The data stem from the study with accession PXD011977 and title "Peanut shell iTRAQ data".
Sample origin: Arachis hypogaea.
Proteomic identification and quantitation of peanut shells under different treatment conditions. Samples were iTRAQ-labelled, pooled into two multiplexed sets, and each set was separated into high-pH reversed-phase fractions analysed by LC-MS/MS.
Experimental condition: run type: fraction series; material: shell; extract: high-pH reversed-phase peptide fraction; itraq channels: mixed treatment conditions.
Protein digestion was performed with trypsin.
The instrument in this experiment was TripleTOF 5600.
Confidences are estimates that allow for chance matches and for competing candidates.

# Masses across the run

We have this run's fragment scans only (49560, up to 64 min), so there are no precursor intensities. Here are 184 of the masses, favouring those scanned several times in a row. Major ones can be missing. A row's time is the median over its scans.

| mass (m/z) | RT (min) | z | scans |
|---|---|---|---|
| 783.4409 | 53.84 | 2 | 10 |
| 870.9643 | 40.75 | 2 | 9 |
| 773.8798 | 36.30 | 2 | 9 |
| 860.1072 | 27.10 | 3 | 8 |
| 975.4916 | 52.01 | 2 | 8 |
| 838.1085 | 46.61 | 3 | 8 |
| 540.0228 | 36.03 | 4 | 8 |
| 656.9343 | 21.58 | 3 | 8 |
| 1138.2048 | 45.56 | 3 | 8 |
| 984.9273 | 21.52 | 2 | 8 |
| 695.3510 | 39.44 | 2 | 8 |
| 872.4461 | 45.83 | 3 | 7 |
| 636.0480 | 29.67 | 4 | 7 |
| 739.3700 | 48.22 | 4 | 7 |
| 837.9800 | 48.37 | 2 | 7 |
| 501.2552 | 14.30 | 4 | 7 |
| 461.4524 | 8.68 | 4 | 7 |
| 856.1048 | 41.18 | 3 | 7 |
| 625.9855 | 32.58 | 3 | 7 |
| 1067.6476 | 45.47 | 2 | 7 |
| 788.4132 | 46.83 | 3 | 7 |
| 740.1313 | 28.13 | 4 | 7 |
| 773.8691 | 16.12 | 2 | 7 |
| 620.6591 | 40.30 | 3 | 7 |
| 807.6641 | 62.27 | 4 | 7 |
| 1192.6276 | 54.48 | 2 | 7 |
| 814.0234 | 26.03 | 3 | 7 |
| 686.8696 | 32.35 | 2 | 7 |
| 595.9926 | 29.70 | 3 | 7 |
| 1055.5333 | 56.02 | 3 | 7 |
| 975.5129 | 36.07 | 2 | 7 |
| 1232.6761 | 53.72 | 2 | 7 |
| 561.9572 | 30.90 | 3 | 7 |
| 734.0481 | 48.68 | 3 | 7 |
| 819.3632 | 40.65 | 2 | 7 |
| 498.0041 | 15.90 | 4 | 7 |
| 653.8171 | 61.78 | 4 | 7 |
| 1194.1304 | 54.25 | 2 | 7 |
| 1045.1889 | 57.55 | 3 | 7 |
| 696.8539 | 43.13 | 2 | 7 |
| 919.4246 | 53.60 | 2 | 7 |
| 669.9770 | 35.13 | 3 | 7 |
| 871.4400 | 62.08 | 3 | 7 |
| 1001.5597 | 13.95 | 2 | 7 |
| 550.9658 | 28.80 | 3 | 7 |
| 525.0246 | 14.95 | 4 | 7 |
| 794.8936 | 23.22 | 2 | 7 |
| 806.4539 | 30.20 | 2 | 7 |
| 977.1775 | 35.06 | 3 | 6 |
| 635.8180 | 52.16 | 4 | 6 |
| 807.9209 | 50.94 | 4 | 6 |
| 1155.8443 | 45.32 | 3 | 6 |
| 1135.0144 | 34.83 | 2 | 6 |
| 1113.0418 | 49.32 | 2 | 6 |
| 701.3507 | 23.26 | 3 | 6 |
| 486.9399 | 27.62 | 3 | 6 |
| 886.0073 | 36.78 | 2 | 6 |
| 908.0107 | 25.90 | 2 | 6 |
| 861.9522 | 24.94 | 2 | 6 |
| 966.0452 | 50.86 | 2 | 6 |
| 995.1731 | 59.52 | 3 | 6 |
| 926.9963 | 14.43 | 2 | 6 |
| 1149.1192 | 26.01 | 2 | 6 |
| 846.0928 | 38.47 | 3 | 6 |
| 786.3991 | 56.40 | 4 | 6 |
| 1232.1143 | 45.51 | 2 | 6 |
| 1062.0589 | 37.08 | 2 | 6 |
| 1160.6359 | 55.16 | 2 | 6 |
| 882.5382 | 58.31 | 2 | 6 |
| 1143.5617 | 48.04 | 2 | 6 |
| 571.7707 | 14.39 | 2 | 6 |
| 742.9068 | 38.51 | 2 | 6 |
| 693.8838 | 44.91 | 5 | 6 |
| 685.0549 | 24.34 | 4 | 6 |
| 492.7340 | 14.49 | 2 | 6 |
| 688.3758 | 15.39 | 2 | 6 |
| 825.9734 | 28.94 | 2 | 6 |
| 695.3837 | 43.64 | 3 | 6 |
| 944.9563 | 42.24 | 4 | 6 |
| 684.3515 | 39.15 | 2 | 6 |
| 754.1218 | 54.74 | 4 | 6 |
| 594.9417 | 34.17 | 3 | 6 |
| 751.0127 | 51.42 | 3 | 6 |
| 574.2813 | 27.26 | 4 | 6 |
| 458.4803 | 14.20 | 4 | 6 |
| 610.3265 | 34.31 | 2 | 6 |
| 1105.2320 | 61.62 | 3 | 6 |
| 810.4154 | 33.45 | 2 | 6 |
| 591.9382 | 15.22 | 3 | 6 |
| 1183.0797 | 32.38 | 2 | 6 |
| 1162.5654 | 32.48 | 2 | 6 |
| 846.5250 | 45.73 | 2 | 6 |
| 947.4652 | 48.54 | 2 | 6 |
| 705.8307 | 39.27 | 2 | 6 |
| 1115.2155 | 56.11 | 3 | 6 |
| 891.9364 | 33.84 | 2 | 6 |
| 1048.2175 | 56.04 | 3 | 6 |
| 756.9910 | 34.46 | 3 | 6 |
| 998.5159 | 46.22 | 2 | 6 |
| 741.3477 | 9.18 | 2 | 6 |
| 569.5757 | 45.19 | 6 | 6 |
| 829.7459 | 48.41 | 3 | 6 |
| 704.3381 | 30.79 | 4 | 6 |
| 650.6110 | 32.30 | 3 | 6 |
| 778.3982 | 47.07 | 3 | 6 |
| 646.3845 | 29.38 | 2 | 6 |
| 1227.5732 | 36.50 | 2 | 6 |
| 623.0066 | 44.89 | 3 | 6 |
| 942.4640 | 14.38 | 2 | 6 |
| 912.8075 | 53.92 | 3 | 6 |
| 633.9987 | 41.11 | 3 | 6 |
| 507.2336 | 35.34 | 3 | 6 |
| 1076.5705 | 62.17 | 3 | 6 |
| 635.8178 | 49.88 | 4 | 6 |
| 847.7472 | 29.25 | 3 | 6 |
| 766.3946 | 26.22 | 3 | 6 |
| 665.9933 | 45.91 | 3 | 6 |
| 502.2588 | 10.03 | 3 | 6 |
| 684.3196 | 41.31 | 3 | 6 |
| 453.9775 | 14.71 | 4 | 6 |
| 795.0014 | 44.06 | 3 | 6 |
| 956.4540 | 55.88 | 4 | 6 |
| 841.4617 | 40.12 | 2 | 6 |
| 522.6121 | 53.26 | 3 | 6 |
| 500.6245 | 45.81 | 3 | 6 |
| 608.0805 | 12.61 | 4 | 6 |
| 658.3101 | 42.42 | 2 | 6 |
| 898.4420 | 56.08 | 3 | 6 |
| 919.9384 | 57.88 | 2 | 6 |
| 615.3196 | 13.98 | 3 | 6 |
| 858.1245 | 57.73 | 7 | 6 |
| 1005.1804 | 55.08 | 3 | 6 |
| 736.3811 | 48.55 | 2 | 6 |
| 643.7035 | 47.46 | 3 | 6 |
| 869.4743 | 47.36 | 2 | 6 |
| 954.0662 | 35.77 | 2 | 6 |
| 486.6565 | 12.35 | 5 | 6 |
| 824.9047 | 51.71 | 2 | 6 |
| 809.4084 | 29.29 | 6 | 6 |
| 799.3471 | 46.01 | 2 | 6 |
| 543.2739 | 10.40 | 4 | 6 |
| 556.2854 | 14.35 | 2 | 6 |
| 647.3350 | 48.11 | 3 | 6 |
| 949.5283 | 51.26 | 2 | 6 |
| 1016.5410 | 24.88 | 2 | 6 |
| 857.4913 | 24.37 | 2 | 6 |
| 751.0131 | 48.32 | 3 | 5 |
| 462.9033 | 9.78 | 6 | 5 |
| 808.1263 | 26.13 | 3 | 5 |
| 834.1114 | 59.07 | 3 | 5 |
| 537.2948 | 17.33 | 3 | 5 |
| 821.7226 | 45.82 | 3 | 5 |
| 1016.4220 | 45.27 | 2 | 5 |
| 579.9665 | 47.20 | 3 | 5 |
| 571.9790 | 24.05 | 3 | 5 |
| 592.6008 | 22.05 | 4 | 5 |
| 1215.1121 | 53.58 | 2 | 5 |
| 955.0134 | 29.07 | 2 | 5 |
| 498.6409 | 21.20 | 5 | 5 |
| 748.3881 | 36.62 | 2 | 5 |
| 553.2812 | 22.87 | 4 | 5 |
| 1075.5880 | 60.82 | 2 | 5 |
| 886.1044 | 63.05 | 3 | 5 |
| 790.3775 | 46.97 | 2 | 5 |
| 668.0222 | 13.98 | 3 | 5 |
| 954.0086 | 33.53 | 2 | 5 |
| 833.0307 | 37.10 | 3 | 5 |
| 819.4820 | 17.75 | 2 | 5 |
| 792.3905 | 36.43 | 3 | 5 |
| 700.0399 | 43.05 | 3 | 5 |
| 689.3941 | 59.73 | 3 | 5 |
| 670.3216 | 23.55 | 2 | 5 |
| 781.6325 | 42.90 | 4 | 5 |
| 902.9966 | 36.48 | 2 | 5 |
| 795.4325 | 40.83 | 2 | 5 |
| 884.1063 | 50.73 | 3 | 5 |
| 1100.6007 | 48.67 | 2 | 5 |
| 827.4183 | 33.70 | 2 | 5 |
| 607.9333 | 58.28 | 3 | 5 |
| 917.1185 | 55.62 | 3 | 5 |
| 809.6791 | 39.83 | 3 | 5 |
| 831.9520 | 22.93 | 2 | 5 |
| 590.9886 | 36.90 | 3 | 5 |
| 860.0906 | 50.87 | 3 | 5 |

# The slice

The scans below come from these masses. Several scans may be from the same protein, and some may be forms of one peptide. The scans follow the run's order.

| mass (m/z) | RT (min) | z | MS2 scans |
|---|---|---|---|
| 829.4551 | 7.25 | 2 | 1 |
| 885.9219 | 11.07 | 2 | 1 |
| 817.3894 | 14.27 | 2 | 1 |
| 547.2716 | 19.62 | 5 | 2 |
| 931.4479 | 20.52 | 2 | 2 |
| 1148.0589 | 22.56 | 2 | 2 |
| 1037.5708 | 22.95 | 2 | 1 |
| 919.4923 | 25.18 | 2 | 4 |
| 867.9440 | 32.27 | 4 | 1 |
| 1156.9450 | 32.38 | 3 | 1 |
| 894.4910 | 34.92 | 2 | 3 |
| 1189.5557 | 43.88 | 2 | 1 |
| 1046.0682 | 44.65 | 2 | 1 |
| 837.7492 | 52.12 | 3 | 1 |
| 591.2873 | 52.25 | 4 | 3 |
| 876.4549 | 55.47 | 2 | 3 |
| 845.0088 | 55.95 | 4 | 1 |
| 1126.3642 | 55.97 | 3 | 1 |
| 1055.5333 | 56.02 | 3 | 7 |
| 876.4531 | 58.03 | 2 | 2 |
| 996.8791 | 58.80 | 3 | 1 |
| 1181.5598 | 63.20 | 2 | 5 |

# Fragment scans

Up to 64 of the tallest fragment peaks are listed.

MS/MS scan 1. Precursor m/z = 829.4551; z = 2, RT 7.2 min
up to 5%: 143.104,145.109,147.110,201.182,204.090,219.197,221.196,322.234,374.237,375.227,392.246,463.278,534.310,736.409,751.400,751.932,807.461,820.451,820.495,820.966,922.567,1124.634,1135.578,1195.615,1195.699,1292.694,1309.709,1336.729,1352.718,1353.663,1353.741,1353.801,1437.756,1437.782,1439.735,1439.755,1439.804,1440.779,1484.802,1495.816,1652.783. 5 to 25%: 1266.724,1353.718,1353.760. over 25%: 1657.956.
Candidates:
1) (+304.21)-SAATTK(+304.21)WER 90%
Source protein: Alpha-methyl-mannoside-specific lectin (Q70DJ5)
Peak labels: 922.567 is y4, 1124.634 is y6, 1195.699 is y7, 1266.724 is y8, 392.246 is b1, 463.278 is b2, 534.310 is b3, 736.409 is b5, 820.451 is precursor-H2O++, 820.966 is precursor-NH3++, 1657.956 is precursor

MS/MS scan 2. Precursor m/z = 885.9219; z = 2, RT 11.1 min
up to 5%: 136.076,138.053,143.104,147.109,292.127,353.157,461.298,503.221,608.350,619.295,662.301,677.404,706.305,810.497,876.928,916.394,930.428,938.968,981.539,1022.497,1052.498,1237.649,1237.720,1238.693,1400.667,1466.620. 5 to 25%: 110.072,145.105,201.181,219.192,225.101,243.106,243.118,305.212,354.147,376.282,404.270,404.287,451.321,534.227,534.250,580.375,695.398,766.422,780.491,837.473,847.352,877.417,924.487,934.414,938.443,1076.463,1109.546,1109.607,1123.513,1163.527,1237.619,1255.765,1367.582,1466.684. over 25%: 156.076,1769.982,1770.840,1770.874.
Candidates:
1) (+304.21)-VGFSAASGQQYQSH 99%
Source protein: Alpha-methyl-mannoside-specific lectin (Q70DJ5)
Peak labels: 156.076 is y1, 243.106 is y2, 534.227 is y4, 662.301 is y5, 847.352 is y7, 934.414 is y8, 503.221 is y9++, 1076.463 is y10, 1163.527 is y11, 1367.582 is y13, 404.287 is b1, 461.298 is b2, 608.350 is b3, 695.398 is b4, 766.422 is b5, 837.473 is b6, 924.487 is b7, 981.539 is b8, 1109.607 is b9, 1237.649 is b10, 1400.667 is b11, 225.101 is y2-H2O, 353.157 is y3-H2O, 354.147 is y3-NH3, 916.394 is y8-H2O, 677.404 is b4-H2O, 376.282 is a1, 580.375 is a3, 876.928 is precursor-H2O++, 877.417 is precursor-NH3++, 1770.874 is precursor, 292.127 is int. QY, 110.072 is imm. H, 136.076 is imm. Y, 305.212 is whole tag

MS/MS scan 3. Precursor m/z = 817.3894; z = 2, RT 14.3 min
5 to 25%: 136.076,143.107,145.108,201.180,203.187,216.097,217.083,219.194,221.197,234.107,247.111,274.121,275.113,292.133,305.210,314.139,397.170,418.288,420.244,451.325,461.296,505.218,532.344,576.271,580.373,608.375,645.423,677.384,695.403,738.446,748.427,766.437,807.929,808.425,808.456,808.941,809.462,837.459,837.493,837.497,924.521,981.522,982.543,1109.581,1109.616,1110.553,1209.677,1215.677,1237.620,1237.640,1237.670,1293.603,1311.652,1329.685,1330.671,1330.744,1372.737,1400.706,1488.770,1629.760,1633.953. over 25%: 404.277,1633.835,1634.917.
Against scan 2, this peptide measures about 137.07 Da lighter. Recurring here: scan 2's b1, b2, b4, b5, b6, b8 and b10. Shifted by that mass: that scan's y4 to 397.170 (y3 here).
Candidates:
1) (+304.21)-VGFSAASGQQYQS 99%
Source protein: Alpha-methyl-mannoside-specific lectin (Q70DJ5)
Peak labels: 234.107 is y2, 397.170 is y3, 404.277 is b1, 461.296 is b2, 608.375 is b3, 695.403 is b4, 766.437 is b5, 837.493 is b6, 924.521 is b7, 981.522 is b8, 1109.581 is b9, 1237.640 is b10, 1400.706 is b11, 216.097 is y2-H2O, 217.083 is y2-NH3, 677.384 is b4-H2O, 748.427 is b5-H2O, 580.373 is a3, 738.446 is a5, 274.121 is int. GFS-H2O, 292.133 is int. GFS, 314.139 is int. GQQ, 136.076 is imm. Y, 305.210 is whole tag

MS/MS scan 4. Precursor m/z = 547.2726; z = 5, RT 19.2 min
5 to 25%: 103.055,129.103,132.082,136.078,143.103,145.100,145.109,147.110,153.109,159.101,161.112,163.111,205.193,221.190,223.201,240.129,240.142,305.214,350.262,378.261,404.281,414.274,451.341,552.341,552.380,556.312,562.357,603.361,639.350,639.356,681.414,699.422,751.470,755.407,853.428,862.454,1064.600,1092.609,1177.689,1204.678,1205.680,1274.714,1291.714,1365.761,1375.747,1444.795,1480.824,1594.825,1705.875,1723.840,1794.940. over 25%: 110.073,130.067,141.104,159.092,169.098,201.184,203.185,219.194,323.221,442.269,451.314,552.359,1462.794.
Candidates: unknown

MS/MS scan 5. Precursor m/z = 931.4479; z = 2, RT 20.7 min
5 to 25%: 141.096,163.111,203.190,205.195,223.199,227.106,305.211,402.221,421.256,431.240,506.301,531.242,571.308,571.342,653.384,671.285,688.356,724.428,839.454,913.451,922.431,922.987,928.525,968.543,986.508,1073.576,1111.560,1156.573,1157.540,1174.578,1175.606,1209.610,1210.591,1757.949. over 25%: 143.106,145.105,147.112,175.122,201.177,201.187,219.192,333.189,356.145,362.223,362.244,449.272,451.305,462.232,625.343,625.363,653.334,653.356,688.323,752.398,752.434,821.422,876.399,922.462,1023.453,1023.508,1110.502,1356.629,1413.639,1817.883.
Candidates:
1) (+304.21)-GSGFVSFSTPEEASR 99%
Source protein: Polyadenylate-binding protein (Ahy_A06g030930, A0A445CXW8)
Peak labels: 175.122 is y1, 333.189 is y3, 462.232 is y4, 688.323 is y6, 876.399 is y8, 1023.453 is y9, 1110.502 is y10, 1209.610 is y11, 1356.629 is y12, 1413.639 is y13, 362.244 is b1, 449.272 is b2, 506.301 is b3, 653.356 is b4, 752.434 is b5, 839.454 is b6, 986.508 is b7, 1073.576 is b8, 1174.578 is b9, 671.285 is y6-NH3, 431.240 is b2-H2O, 821.422 is b6-H2O, 968.543 is b7-H2O, 1156.573 is b9-H2O, 421.256 is a2, 625.363 is a4, 724.428 is a5, 922.462 is precursor-H2O++, 922.987 is precursor-NH3++, 227.106 is int. PE, 356.145 is int. PEE, 305.211 is whole tag

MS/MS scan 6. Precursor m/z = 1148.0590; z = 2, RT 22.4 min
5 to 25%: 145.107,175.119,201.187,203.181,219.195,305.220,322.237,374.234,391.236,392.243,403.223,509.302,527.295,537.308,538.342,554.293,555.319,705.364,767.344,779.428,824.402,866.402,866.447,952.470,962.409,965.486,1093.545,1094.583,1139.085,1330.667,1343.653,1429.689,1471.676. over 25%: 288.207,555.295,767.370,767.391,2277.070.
Candidates:
1) (+304.21)-SYPDGQSYQVSYNVDLR 99%
Source protein: Alpha-methyl-mannoside-specific lectin (Q70DJ5)
Peak labels: 175.119 is y1, 288.207 is y2, 403.223 is y3, 779.428 is y6, 866.447 is y7, 965.486 is y8, 1093.545 is y9, 1343.653 is y11, 1471.676 is y12, 392.243 is b1, 555.319 is b2, 767.391 is b4, 824.402 is b5, 952.470 is b6, 1330.667 is b9, 1429.689 is b10, 537.308 is b2-H2O, 527.295 is a2, 1139.085 is precursor-H2O++

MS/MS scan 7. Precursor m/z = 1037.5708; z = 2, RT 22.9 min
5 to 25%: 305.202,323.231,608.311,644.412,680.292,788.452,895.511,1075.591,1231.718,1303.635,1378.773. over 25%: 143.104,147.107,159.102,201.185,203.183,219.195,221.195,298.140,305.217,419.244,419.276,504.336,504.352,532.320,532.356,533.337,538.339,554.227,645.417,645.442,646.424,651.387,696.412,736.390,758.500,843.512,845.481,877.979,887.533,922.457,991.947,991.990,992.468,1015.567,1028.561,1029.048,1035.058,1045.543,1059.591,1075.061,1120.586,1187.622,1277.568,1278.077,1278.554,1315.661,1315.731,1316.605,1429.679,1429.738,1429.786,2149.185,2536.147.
Candidates:
1) (+304.21)-NLILQ(+0.98)GDATFSASK(+304.21) 99%
Source protein: Alpha-methyl-mannoside-specific lectin (Q70DJ5)
Peak labels: 538.339 is y2, 696.412 is y4, 843.512 is y5, 1015.567 is y7, 1187.622 is y9, 1316.605 is y10, 1429.738 is y11, 419.244 is b1, 532.356 is b2, 645.417 is b3, 758.500 is b4, 887.533 is b5, 1059.591 is b7, 1231.718 is b9, 1378.773 is b10, 504.352 is a2, 1028.561 is precursor-H2O++, 1029.048 is precursor-NH3++

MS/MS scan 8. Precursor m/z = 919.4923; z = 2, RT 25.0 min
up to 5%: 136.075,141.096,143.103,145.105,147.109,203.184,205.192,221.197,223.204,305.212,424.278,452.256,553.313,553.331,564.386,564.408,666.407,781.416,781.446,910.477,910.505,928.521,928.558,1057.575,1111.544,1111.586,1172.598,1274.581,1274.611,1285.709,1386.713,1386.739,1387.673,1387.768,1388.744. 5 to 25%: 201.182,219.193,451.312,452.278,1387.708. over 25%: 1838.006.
Candidates:
1) (+304.21)-FTLDESNYIK(+304.21) 99%
Source protein: Acireductone dioxygenase (Ahy_B09g100162, A0A444XVW9)
Peak labels: 451.312 is y1, 564.408 is y2, 928.558 is y5, 1057.575 is y6, 1172.598 is y7, 1285.709 is y8, 1386.739 is y9, 452.278 is b1, 553.331 is b2, 666.407 is b3, 781.446 is b4, 910.477 is b5, 1111.544 is b7, 1274.611 is b8, 1387.708 is b9, 424.278 is a1, 910.505 is precursor-H2O++, 1838.006 is precursor, 136.075 is imm. Y, 305.212 is whole tag

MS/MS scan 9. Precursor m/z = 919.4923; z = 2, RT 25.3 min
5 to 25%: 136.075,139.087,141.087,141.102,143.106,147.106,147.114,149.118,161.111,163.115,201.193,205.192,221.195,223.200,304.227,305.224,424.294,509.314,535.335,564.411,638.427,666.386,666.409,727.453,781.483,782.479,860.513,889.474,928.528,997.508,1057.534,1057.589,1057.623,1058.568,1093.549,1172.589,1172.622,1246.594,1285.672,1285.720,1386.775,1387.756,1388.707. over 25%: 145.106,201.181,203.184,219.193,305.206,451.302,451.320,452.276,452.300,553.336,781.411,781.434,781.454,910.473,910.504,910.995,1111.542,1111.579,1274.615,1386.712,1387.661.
Same precursor as scan 8 and at about the same time. Shared peaks include that scan's b5, b7, b8, y1, y2, y6, y7 and y9.
Candidates:
1) (+304.21)-FTLDESNYIK(+304.21) 99%
Source protein: Acireductone dioxygenase (Ahy_B09g100162, A0A444XVW9)
Peak labels: 451.320 is y1, 564.411 is y2, 727.453 is y3, 928.528 is y5, 1057.589 is y6, 1172.622 is y7, 1285.672 is y8, 1386.712 is y9, 452.276 is b1, 553.336 is b2, 666.409 is b3, 781.434 is b4, 910.473 is b5, 997.508 is b6, 1111.542 is b7, 1274.615 is b8, 1387.661 is b9, 535.335 is b2-H2O, 1093.549 is b7-H2O, 424.294 is a1, 638.427 is a3, 910.504 is precursor-H2O++, 910.995 is precursor-NH3++, 136.075 is imm. Y, 305.206 is whole tag

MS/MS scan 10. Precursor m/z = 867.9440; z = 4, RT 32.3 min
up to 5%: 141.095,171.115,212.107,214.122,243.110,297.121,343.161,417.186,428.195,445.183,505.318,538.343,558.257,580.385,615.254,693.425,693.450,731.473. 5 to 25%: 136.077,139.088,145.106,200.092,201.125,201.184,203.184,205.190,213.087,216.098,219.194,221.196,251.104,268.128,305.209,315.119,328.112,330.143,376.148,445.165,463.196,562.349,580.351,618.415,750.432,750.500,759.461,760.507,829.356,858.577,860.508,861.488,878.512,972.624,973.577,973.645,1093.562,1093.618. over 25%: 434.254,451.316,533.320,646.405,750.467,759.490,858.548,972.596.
Candidates:
1) (+304.21)-EVLIVNPTSSNQVDPDYSLSQQGLEK(+304.21) 90%
Source protein: ACT domain-containing protein (Ahy_B03g068763, A0A445AAT5)
Peak labels: 451.316 is y1, 580.351 is y2, 693.450 is y3, 750.467 is y4, 878.512 is y5, 1093.618 is y7, 434.254 is b1, 533.320 is b2, 646.405 is b3, 759.490 is b4, 858.548 is b5, 972.596 is b6, 562.349 is y2-H2O, 860.508 is y5-H2O, 861.488 is y5-NH3, 505.318 is a2, 618.415 is a3, 171.115 is int. GL, 201.125 is int. SL, 213.087 is int. DP, 214.122 is int. VN, 216.098 is int. SQ, 243.110 is int. NQ, 251.104 is int. YS, 328.112 is int. DPD, 330.143 is int. SNQ, 343.161 is int. QVD, 376.148 is int. PDY, 136.077 is imm. Y, 305.209 is whole tag

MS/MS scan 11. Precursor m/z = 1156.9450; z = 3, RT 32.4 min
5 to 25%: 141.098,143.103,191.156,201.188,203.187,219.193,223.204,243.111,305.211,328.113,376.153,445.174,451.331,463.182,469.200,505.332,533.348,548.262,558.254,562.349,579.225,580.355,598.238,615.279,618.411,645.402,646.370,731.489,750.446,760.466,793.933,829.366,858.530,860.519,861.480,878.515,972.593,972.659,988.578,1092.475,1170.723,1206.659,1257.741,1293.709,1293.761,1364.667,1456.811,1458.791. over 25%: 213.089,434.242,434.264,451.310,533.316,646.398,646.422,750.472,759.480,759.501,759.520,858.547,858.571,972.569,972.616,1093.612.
Same neutral mass as scan 10, at another charge and at about the same time. Shared peaks include that scan's b3, b4, b6, y1, y2, y4, y5 and y7.
Candidates:
1) (+304.21)-EVLIVNPTSSNQVDPDYSLSQQGLEK(+304.21) 99%
Source protein: ACT domain-containing protein (Ahy_B03g068763, A0A445AAT5)
Peak labels: 451.310 is y1, 580.355 is y2, 750.472 is y4, 878.515 is y5, 1093.612 is y7, 1206.659 is y8, 1293.709 is y9, 1456.811 is y10, 434.264 is b1, 533.316 is b2, 646.398 is b3, 759.501 is b4, 858.571 is b5, 972.593 is b6, 1170.723 is b8, 1257.741 is b9, 1458.791 is b11, 562.349 is y2-H2O, 860.519 is y5-H2O, 861.480 is y5-NH3, 988.578 is y6-H2O, 505.332 is a2, 618.411 is a3, 731.489 is a4, 213.089 is int. DP, 328.113 is int. DPD, 463.182 is int. PDYS, 305.211 is whole tag

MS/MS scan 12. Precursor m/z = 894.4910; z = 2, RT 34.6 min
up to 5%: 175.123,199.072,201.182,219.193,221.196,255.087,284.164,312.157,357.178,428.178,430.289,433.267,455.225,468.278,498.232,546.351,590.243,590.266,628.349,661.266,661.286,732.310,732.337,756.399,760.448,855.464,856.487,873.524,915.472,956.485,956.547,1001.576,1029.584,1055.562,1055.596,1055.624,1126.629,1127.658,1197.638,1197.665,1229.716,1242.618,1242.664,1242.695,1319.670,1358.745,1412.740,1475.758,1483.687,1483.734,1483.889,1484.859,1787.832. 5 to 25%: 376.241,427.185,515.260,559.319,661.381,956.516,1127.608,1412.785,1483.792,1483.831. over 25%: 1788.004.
Candidates:
1) (+304.21)-AGIN(+0.98)VIQIDEAALR 99%
Source protein: 5-methyltetrahydropteroyltriglutamate--homocysteine S-methyltransferase (Ahy_B06g084100, A0A444YR86)
Peak labels: 175.123 is y1, 430.289 is y4, 559.319 is y5, 915.472 is y8, 1127.658 is y10, 1242.664 is y11, 1412.785 is y13, 376.241 is b1, 433.267 is b2, 546.351 is b3, 661.381 is b4, 760.448 is b5, 873.524 is b6, 1001.576 is b7, 1229.716 is b9, 1358.745 is b10, 856.487 is b6-NH3, 1412.740 is b11-NH3, 1483.792 is b12-NH3, 1788.004 is precursor, 357.178 is int. QID

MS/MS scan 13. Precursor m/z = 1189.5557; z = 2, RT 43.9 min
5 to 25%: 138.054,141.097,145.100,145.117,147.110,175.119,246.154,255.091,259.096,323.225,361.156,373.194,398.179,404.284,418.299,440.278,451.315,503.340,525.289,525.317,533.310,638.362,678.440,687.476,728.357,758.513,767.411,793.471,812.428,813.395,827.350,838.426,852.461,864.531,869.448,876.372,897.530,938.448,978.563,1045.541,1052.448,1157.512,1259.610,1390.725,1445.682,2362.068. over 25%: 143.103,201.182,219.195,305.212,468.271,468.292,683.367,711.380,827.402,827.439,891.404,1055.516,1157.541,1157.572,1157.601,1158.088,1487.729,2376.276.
Candidates:
1) (+304.21)-YGWTGGEIGFDTYFSM(+15.99)AR 99%
Source protein: 5-methyltetrahydropteroyltriglutamate--homocysteine S-methyltransferase (Ahy_B06g084100, A0A444YR86)
Peak labels: 175.119 is y1, 246.154 is y2, 891.404 is y7, 468.271 is b1, 525.289 is b2, 711.380 is b3, 812.428 is b4, 869.448 is b5, 1055.516 is b7, 1487.729 is b11, 827.402 is y7-CH4SO, 1259.610 is y11-CH4SO, 1445.682 is y13-CH4SO, 440.278 is a1, 1157.572 is precursor-CH4SO++, 305.212 is whole tag, 1158.088 is precursor-CH4SO++ 13C
Likely co-fragmented peptide: (+304.21)-VVALAAGSNVTLLADQVK(+304.21) (2+, m/z 1189.21): 451.315 is y1, 678.440 is y3, 687.476 is b4, 758.513 is b5, 793.471 is y4

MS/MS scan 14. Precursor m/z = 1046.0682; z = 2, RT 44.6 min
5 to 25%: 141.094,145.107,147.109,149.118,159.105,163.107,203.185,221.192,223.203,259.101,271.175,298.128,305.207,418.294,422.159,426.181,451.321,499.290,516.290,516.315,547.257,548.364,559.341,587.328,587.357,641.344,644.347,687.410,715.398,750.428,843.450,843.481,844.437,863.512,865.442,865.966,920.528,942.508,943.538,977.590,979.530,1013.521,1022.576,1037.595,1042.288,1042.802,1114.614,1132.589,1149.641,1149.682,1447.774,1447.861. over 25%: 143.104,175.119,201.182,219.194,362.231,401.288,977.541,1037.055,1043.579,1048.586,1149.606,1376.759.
Candidates:
1) (+304.21)-GPGAGAQVTAGGIFSDILR 99%
Source protein: ACT domain-containing protein (Ahy_B03g068763, A0A445AAT5)
Peak labels: 175.119 is y1, 401.288 is y3, 750.428 is y6, 863.512 is y7, 920.528 is y8, 977.541 is y9, 1048.586 is y10, 1149.641 is y11, 1376.759 is y13, 1447.774 is y14, 865.442 is y18++, 362.231 is b1, 516.315 is b3, 587.357 is b4, 644.347 is b5, 715.398 is b6, 843.450 is b7, 942.508 is b8, 1043.579 is b9, 1114.614 is b10, 271.175 is y2-NH3, 499.290 is y4-NH3, 516.290 is y10-NH3++, 1132.589 is y11-NH3, 687.410 is a6, 1037.055 is precursor-H2O++, 1037.595 is precursor-NH3++

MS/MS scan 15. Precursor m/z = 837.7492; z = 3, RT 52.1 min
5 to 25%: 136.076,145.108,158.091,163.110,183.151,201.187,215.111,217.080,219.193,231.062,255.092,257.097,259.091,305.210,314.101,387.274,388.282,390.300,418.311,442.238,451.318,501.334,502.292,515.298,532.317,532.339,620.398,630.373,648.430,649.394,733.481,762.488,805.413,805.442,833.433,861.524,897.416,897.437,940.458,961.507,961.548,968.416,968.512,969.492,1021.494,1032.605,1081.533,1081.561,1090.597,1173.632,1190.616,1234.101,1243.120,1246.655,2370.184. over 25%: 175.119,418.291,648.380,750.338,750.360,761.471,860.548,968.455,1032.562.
Candidates:
1) (+304.21)-GSADDFAIGGAGGVAGVSWPIFR 90%
Source protein: Eukaryotic translation initiation factor 3 subunit B (Ahy_B10g104643, A0A444X619)
Peak labels: 175.119 is y1, 532.317 is y4, 805.442 is y6, 961.507 is y8, 1032.562 is y9, 750.360 is b5, 897.416 is b6, 968.455 is b7, 1081.533 is b8, 158.091 is y1-NH3, 515.298 is y4-NH3, 502.292 is b3-H2O, 940.458 is a7, 305.210 is whole tag

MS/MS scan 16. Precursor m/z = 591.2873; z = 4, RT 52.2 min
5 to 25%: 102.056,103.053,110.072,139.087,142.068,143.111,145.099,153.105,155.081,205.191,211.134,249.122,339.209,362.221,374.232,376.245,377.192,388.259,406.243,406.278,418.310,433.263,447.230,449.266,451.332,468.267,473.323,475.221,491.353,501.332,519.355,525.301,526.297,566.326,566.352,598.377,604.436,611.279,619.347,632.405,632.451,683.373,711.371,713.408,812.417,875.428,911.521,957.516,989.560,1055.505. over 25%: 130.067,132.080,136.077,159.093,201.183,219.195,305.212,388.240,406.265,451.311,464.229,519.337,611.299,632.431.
Relative to scan 13, this peptide measures about 15.98 Da lighter. Shared peaks include that scan's b1, b2, b3, b4 and b7. Moved by the same mass: that scan's y7 to 875.428.
Candidates:
1) (+304.21)-YGWTGGEIGFDTYFSMAR 99%
Source protein: 5-methyltetrahydropteroyltriglutamate--homocysteine S-methyltransferase (Ahy_B06g084100, A0A444YR86)
Peak labels: 377.192 is y3, 464.229 is y4, 611.299 is y5, 875.428 is y7, 468.267 is b1, 525.301 is b2, 711.371 is b3, 812.417 is b4, 1055.505 is b7, 683.373 is a3, 102.056 is imm. E, 136.077 is imm. Y, 159.093 is imm. W, 305.212 is whole tag, 526.297 is b2 13C

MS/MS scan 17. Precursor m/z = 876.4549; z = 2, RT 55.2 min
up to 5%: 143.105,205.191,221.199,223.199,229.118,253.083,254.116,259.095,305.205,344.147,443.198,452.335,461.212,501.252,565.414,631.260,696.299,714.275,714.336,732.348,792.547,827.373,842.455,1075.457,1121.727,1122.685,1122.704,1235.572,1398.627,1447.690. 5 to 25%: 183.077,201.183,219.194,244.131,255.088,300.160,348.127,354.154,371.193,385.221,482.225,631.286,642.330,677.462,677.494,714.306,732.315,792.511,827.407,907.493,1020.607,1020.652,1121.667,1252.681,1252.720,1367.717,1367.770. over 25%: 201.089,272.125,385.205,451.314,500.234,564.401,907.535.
Candidates:
1) (+42.01)-SAALDMTLDDIIK(+304.21) 99%
Source protein: RRM domain-containing protein (Ahy_A08g039194, A0A445BVK4)
Peak labels: 451.314 is y1, 564.401 is y2, 677.494 is y3, 792.511 is y4, 907.535 is y5, 1020.607 is y6, 1121.667 is y7, 1252.720 is y8, 1367.717 is y9, 201.089 is b2, 272.125 is b3, 385.205 is b4, 500.234 is b5, 631.286 is b6, 732.315 is b7, 1075.457 is b10, 183.077 is b2-H2O, 254.116 is b3-H2O, 482.225 is b5-H2O, 714.306 is b7-H2O, 827.407 is b8-H2O, 244.131 is a3, 229.118 is int. LD, 300.160 is int. ALD, 344.147 is int. LDD, 348.127 is int. DMT, 371.193 is int. AALD, 461.212 is int. LDMT, 565.414 is y2 13C, 1122.685 is y7 13C

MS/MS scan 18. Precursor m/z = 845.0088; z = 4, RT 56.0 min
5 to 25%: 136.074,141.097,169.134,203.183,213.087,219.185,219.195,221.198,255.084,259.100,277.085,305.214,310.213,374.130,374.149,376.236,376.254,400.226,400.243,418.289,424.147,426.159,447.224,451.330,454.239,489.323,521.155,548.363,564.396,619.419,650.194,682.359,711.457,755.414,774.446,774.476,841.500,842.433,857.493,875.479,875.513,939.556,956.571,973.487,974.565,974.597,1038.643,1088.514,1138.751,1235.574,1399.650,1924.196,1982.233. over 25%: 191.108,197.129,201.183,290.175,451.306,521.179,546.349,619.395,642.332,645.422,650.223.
Candidates:
1) (+304.21)-ALGVETVPVLIGPVSYLLLSK(+304.21)PAK(+304.21) 90%
Source protein: 5-methyltetrahydropteroyltriglutamate--homocysteine S-methyltransferase (Ahy_B06g084100, A0A444YR86)
Peak labels: 451.330 is y1, 619.419 is y3, 310.213 is y3++, 1138.751 is y5, 1924.196 is y12, 376.254 is b1, 489.323 is b2, 546.349 is b3, 645.422 is b4, 774.476 is b5, 875.513 is b6, 974.597 is b7, 1038.643 is y14-H2O++, 857.493 is b6-H2O, 956.571 is b7-H2O, 447.224 is int. PVSY, 136.074 is imm. Y, 305.214 is whole tag

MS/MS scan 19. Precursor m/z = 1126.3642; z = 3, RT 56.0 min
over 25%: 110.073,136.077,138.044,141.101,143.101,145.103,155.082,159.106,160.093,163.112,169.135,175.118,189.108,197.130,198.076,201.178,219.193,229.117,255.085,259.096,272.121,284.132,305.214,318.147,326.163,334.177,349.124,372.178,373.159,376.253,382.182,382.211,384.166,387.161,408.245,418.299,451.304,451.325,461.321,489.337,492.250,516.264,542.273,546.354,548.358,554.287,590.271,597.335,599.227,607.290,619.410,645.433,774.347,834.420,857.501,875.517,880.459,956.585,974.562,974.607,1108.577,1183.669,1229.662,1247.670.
Same neutral mass as scan 18, in a different charge state and at about the same time. Recurring here: that scan's b1, b3, b4, b6, y1 and y3.
Candidates:
1) (+304.21)-ALGVETVPVLIGPVSYLLLSK(+304.21)PAK(+304.21) 90%
Source protein: 5-methyltetrahydropteroyltriglutamate--homocysteine S-methyltransferase (Ahy_B06g084100, A0A444YR86)
Peak labels: 451.325 is y1, 619.410 is y3, 376.253 is b1, 489.337 is b2, 546.354 is b3, 645.433 is b4, 875.517 is b6, 974.562 is b7, 857.501 is b6-H2O, 956.585 is b7-H2O, 136.077 is imm. Y, 305.214 is whole tag

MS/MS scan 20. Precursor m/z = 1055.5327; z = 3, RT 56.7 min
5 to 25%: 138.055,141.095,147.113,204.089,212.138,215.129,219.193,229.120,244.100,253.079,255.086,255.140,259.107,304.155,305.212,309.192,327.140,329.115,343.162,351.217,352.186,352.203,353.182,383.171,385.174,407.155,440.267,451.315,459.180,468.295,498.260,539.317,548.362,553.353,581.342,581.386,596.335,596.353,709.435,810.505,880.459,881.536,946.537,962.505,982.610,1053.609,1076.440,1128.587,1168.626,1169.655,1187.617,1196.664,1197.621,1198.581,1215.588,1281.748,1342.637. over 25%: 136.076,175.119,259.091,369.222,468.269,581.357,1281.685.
Candidates:
1) (+304.21)-YIPSN(+0.98)TFSYYDQVLDATATLGAVPPR 95%
Source protein: 5-methyltetrahydropteroyltriglutamate--homocysteine S-methyltransferase (Ahy_B06g084100, A0A444YR86)
Peak labels: 175.119 is y1, 369.222 is y3, 468.295 is y4, 539.317 is y5, 596.353 is y6, 709.435 is y7, 810.505 is y8, 881.536 is y9, 1053.609 is y11, 1168.626 is y12, 1281.685 is y13, 468.269 is b1, 581.357 is b2, 880.459 is b5, 1128.587 is b7, 1215.588 is b8, 255.140 is y2-NH3, 351.217 is y3-H2O, 352.203 is y3-NH3, 1197.621 is b8-H2O, 1198.581 is b8-NH3, 440.267 is a1, 553.353 is a2, 1187.617 is a8, 229.120 is int. LD, 343.162 is int. DQV, 407.155 is int. YDQ, 136.076 is imm. Y, 305.212 is whole tag

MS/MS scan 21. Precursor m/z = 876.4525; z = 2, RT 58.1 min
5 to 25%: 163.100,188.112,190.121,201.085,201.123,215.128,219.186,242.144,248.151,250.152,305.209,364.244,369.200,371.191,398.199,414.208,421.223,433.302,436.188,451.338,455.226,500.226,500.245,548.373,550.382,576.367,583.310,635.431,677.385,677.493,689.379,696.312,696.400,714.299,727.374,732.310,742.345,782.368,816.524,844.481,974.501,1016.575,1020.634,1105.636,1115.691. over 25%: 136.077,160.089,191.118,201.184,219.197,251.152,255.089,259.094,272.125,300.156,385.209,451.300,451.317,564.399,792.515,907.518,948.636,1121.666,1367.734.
Same precursor as scan 17, but 3 min later. Recurring here: that scan's b7, y1, y2, y3, y4, y5, y7 and y9.
Candidates:
1) (+42.01)-SAALDMTLDDIIK(+304.21) 99%
Source protein: RRM domain-containing protein (Ahy_A08g039194, A0A445BVK4)
Peak labels: 451.317 is y1, 564.399 is y2, 677.493 is y3, 792.515 is y4, 907.518 is y5, 1020.634 is y6, 1121.666 is y7, 1367.734 is y9, 201.085 is b2, 272.125 is b3, 385.209 is b4, 500.226 is b5, 732.310 is b7, 433.302 is y1-H2O, 714.299 is b7-H2O, 300.156 is int. ALD, 371.191 is int. AALD, 305.209 is whole tag

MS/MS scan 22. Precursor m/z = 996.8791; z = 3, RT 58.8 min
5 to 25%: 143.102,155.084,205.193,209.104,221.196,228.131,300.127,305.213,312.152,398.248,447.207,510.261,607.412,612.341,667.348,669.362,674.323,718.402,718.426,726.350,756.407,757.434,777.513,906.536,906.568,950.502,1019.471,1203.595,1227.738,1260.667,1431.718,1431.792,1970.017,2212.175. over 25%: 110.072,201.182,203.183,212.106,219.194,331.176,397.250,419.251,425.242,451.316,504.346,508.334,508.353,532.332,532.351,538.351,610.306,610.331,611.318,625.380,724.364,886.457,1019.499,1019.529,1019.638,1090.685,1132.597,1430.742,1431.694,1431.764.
Candidates:
1) (+304.21)-NIWAN(+0.98)DLAGSLSTLHALEGIVGK(+304.21) 95%
Source protein: 5-methyltetrahydropteroyltriglutamate--homocysteine S-methyltransferase (Ahy_B06g084100, A0A444YR86)
Peak labels: 451.316 is y1, 508.334 is y2, 607.412 is y3, 777.513 is y5, 906.568 is y6, 1019.638 is y7, 1090.685 is y8, 1227.738 is y9, 419.251 is b1, 532.332 is b2, 718.426 is b3, 1019.499 is b6, 1132.597 is b7, 1203.595 is b8, 1260.667 is b9, 1970.017 is b16, 2212.175 is b18, 886.457 is b5-H2O, 504.346 is a2, 110.072 is imm. H, 305.213 is whole tag

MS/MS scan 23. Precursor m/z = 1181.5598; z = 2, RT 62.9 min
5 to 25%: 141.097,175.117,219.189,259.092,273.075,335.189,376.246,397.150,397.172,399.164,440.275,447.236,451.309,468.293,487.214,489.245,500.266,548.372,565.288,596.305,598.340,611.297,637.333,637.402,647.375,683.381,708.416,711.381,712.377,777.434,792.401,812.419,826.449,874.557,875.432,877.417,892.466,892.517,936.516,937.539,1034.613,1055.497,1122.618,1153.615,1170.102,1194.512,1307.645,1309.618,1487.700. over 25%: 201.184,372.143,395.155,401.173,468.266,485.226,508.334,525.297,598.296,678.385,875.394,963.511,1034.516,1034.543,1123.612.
The same neutral mass as scan 16, in a different charge state, but 11 min later. The peaks in common include that scan's b1, b2, b3, b4, b7 and y5.
Candidates:
1) (+304.21)-YGWTGGEIGFDTYFSMAR 99%
Source protein: 5-methyltetrahydropteroyltriglutamate--homocysteine S-methyltransferase (Ahy_B06g084100, A0A444YR86)
Peak labels: 175.117 is y1, 611.297 is y5, 875.394 is y7, 1194.512 is y10, 1307.645 is y11, 468.266 is b1, 525.297 is b2, 711.381 is b3, 812.419 is b4, 1055.497 is b7, 1487.700 is b11, 440.275 is a1, 683.381 is a3

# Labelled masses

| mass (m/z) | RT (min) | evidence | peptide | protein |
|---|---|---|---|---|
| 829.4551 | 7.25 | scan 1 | (+304.21)-SAATTK(+304.21)WER | Alpha-methyl-mannoside-specific lectin (Q70DJ5) |
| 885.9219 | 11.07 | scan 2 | (+304.21)-VGFSAASGQQYQSH | Alpha-methyl-mannoside-specific lectin (Q70DJ5) |
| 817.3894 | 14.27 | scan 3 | (+304.21)-VGFSAASGQQYQS | Alpha-methyl-mannoside-specific lectin (Q70DJ5) |
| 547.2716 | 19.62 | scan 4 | unlabelled | - |
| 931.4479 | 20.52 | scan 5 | (+304.21)-GSGFVSFSTPEEASR | Polyadenylate-binding protein (A0A445CXW8) |
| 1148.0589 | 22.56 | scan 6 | (+304.21)-SYPDGQSYQVSYNVDLR | Alpha-methyl-mannoside-specific lectin (Q70DJ5) |
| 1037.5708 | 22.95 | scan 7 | (+304.21)-NLILQ(+0.98)GDATFSASK(+304.21) | Alpha-methyl-mannoside-specific lectin (Q70DJ5) |
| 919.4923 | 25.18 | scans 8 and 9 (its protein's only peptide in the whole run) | (+304.21)-FTLDESNYIK(+304.21) | Acireductone dioxygenase (A0A444XVW9) (rests on one peptide) |
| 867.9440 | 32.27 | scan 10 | (+304.21)-EVLIVNPTSSNQVDPDYSLSQQGLEK(+304.21) | ACT domain-containing protein (A0A445AAT5) |
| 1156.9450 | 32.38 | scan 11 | (+304.21)-EVLIVNPTSSNQVDPDYSLSQQGLEK(+304.21) | ACT domain-containing protein (A0A445AAT5) |
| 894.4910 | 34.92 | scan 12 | (+304.21)-AGIN(+0.98)VIQIDEAALR | 5-methyltetrahydropteroyltriglutamate--homocysteine S-methyltransferase (A0A444YR86) |
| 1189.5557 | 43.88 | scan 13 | (+304.21)-YGWTGGEIGFDTYFSM(+15.99)AR | 5-methyltetrahydropteroyltriglutamate--homocysteine S-methyltransferase (A0A444YR86) |
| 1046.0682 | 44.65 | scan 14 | (+304.21)-GPGAGAQVTAGGIFSDILR | ACT domain-containing protein (A0A445AAT5) |
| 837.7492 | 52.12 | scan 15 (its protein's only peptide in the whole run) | (+304.21)-GSADDFAIGGAGGVAGVSWPIFR | Eukaryotic translation initiation factor 3 subunit B (A0A444X619) (rests on one peptide) |
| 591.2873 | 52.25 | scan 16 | (+304.21)-YGWTGGEIGFDTYFSMAR | 5-methyltetrahydropteroyltriglutamate--homocysteine S-methyltransferase (A0A444YR86) |
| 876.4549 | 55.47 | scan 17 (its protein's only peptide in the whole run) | (+42.01)-SAALDMTLDDIIK(+304.21) | RRM domain-containing protein (A0A445BVK4) (rests on one peptide) |
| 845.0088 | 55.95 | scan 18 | (+304.21)-ALGVETVPVLIGPVSYLLLSK(+304.21)PAK(+304.21) | 5-methyltetrahydropteroyltriglutamate--homocysteine S-methyltransferase (A0A444YR86) |
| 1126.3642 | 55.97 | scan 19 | (+304.21)-ALGVETVPVLIGPVSYLLLSK(+304.21)PAK(+304.21) | 5-methyltetrahydropteroyltriglutamate--homocysteine S-methyltransferase (A0A444YR86) |
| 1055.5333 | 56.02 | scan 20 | (+304.21)-YIPSN(+0.98)TFSYYDQVLDATATLGAVPPR | 5-methyltetrahydropteroyltriglutamate--homocysteine S-methyltransferase (A0A444YR86) |
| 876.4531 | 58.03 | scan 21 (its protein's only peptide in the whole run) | (+42.01)-SAALDMTLDDIIK(+304.21) | RRM domain-containing protein (A0A445BVK4) (rests on one peptide) |
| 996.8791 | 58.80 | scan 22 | (+304.21)-NIWAN(+0.98)DLAGSLSTLHALEGIVGK(+304.21) | 5-methyltetrahydropteroyltriglutamate--homocysteine S-methyltransferase (A0A444YR86) |
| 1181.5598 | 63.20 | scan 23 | (+304.21)-YGWTGGEIGFDTYFSMAR | 5-methyltetrahydropteroyltriglutamate--homocysteine S-methyltransferase (A0A444YR86) |

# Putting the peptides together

- Scans 1, 2, 3, 6 and 7: 5 peptides of Alpha-methyl-mannoside-specific lectin (Q70DJ5). These scans cover residues 44-57, 184-192, 216-232 and 241-254 of its 280 residues.
- Scans 10, 11 and 14: 2 peptides of ACT domain-containing protein (Ahy_B03g068763, A0A445AAT5). These scans cover residues 251-276 and 905-923 of its 932 residues.
- Scans 12, 13, 16, 18, 19, 20, 22 and 23: 5 peptides of 5-methyltetrahydropteroyltriglutamate--homocysteine S-methyltransferase (Ahy_B06g084100, A0A444YR86). These scans cover residues 93-136, 183-206, 334-356 and 635-648 of its 801 residues.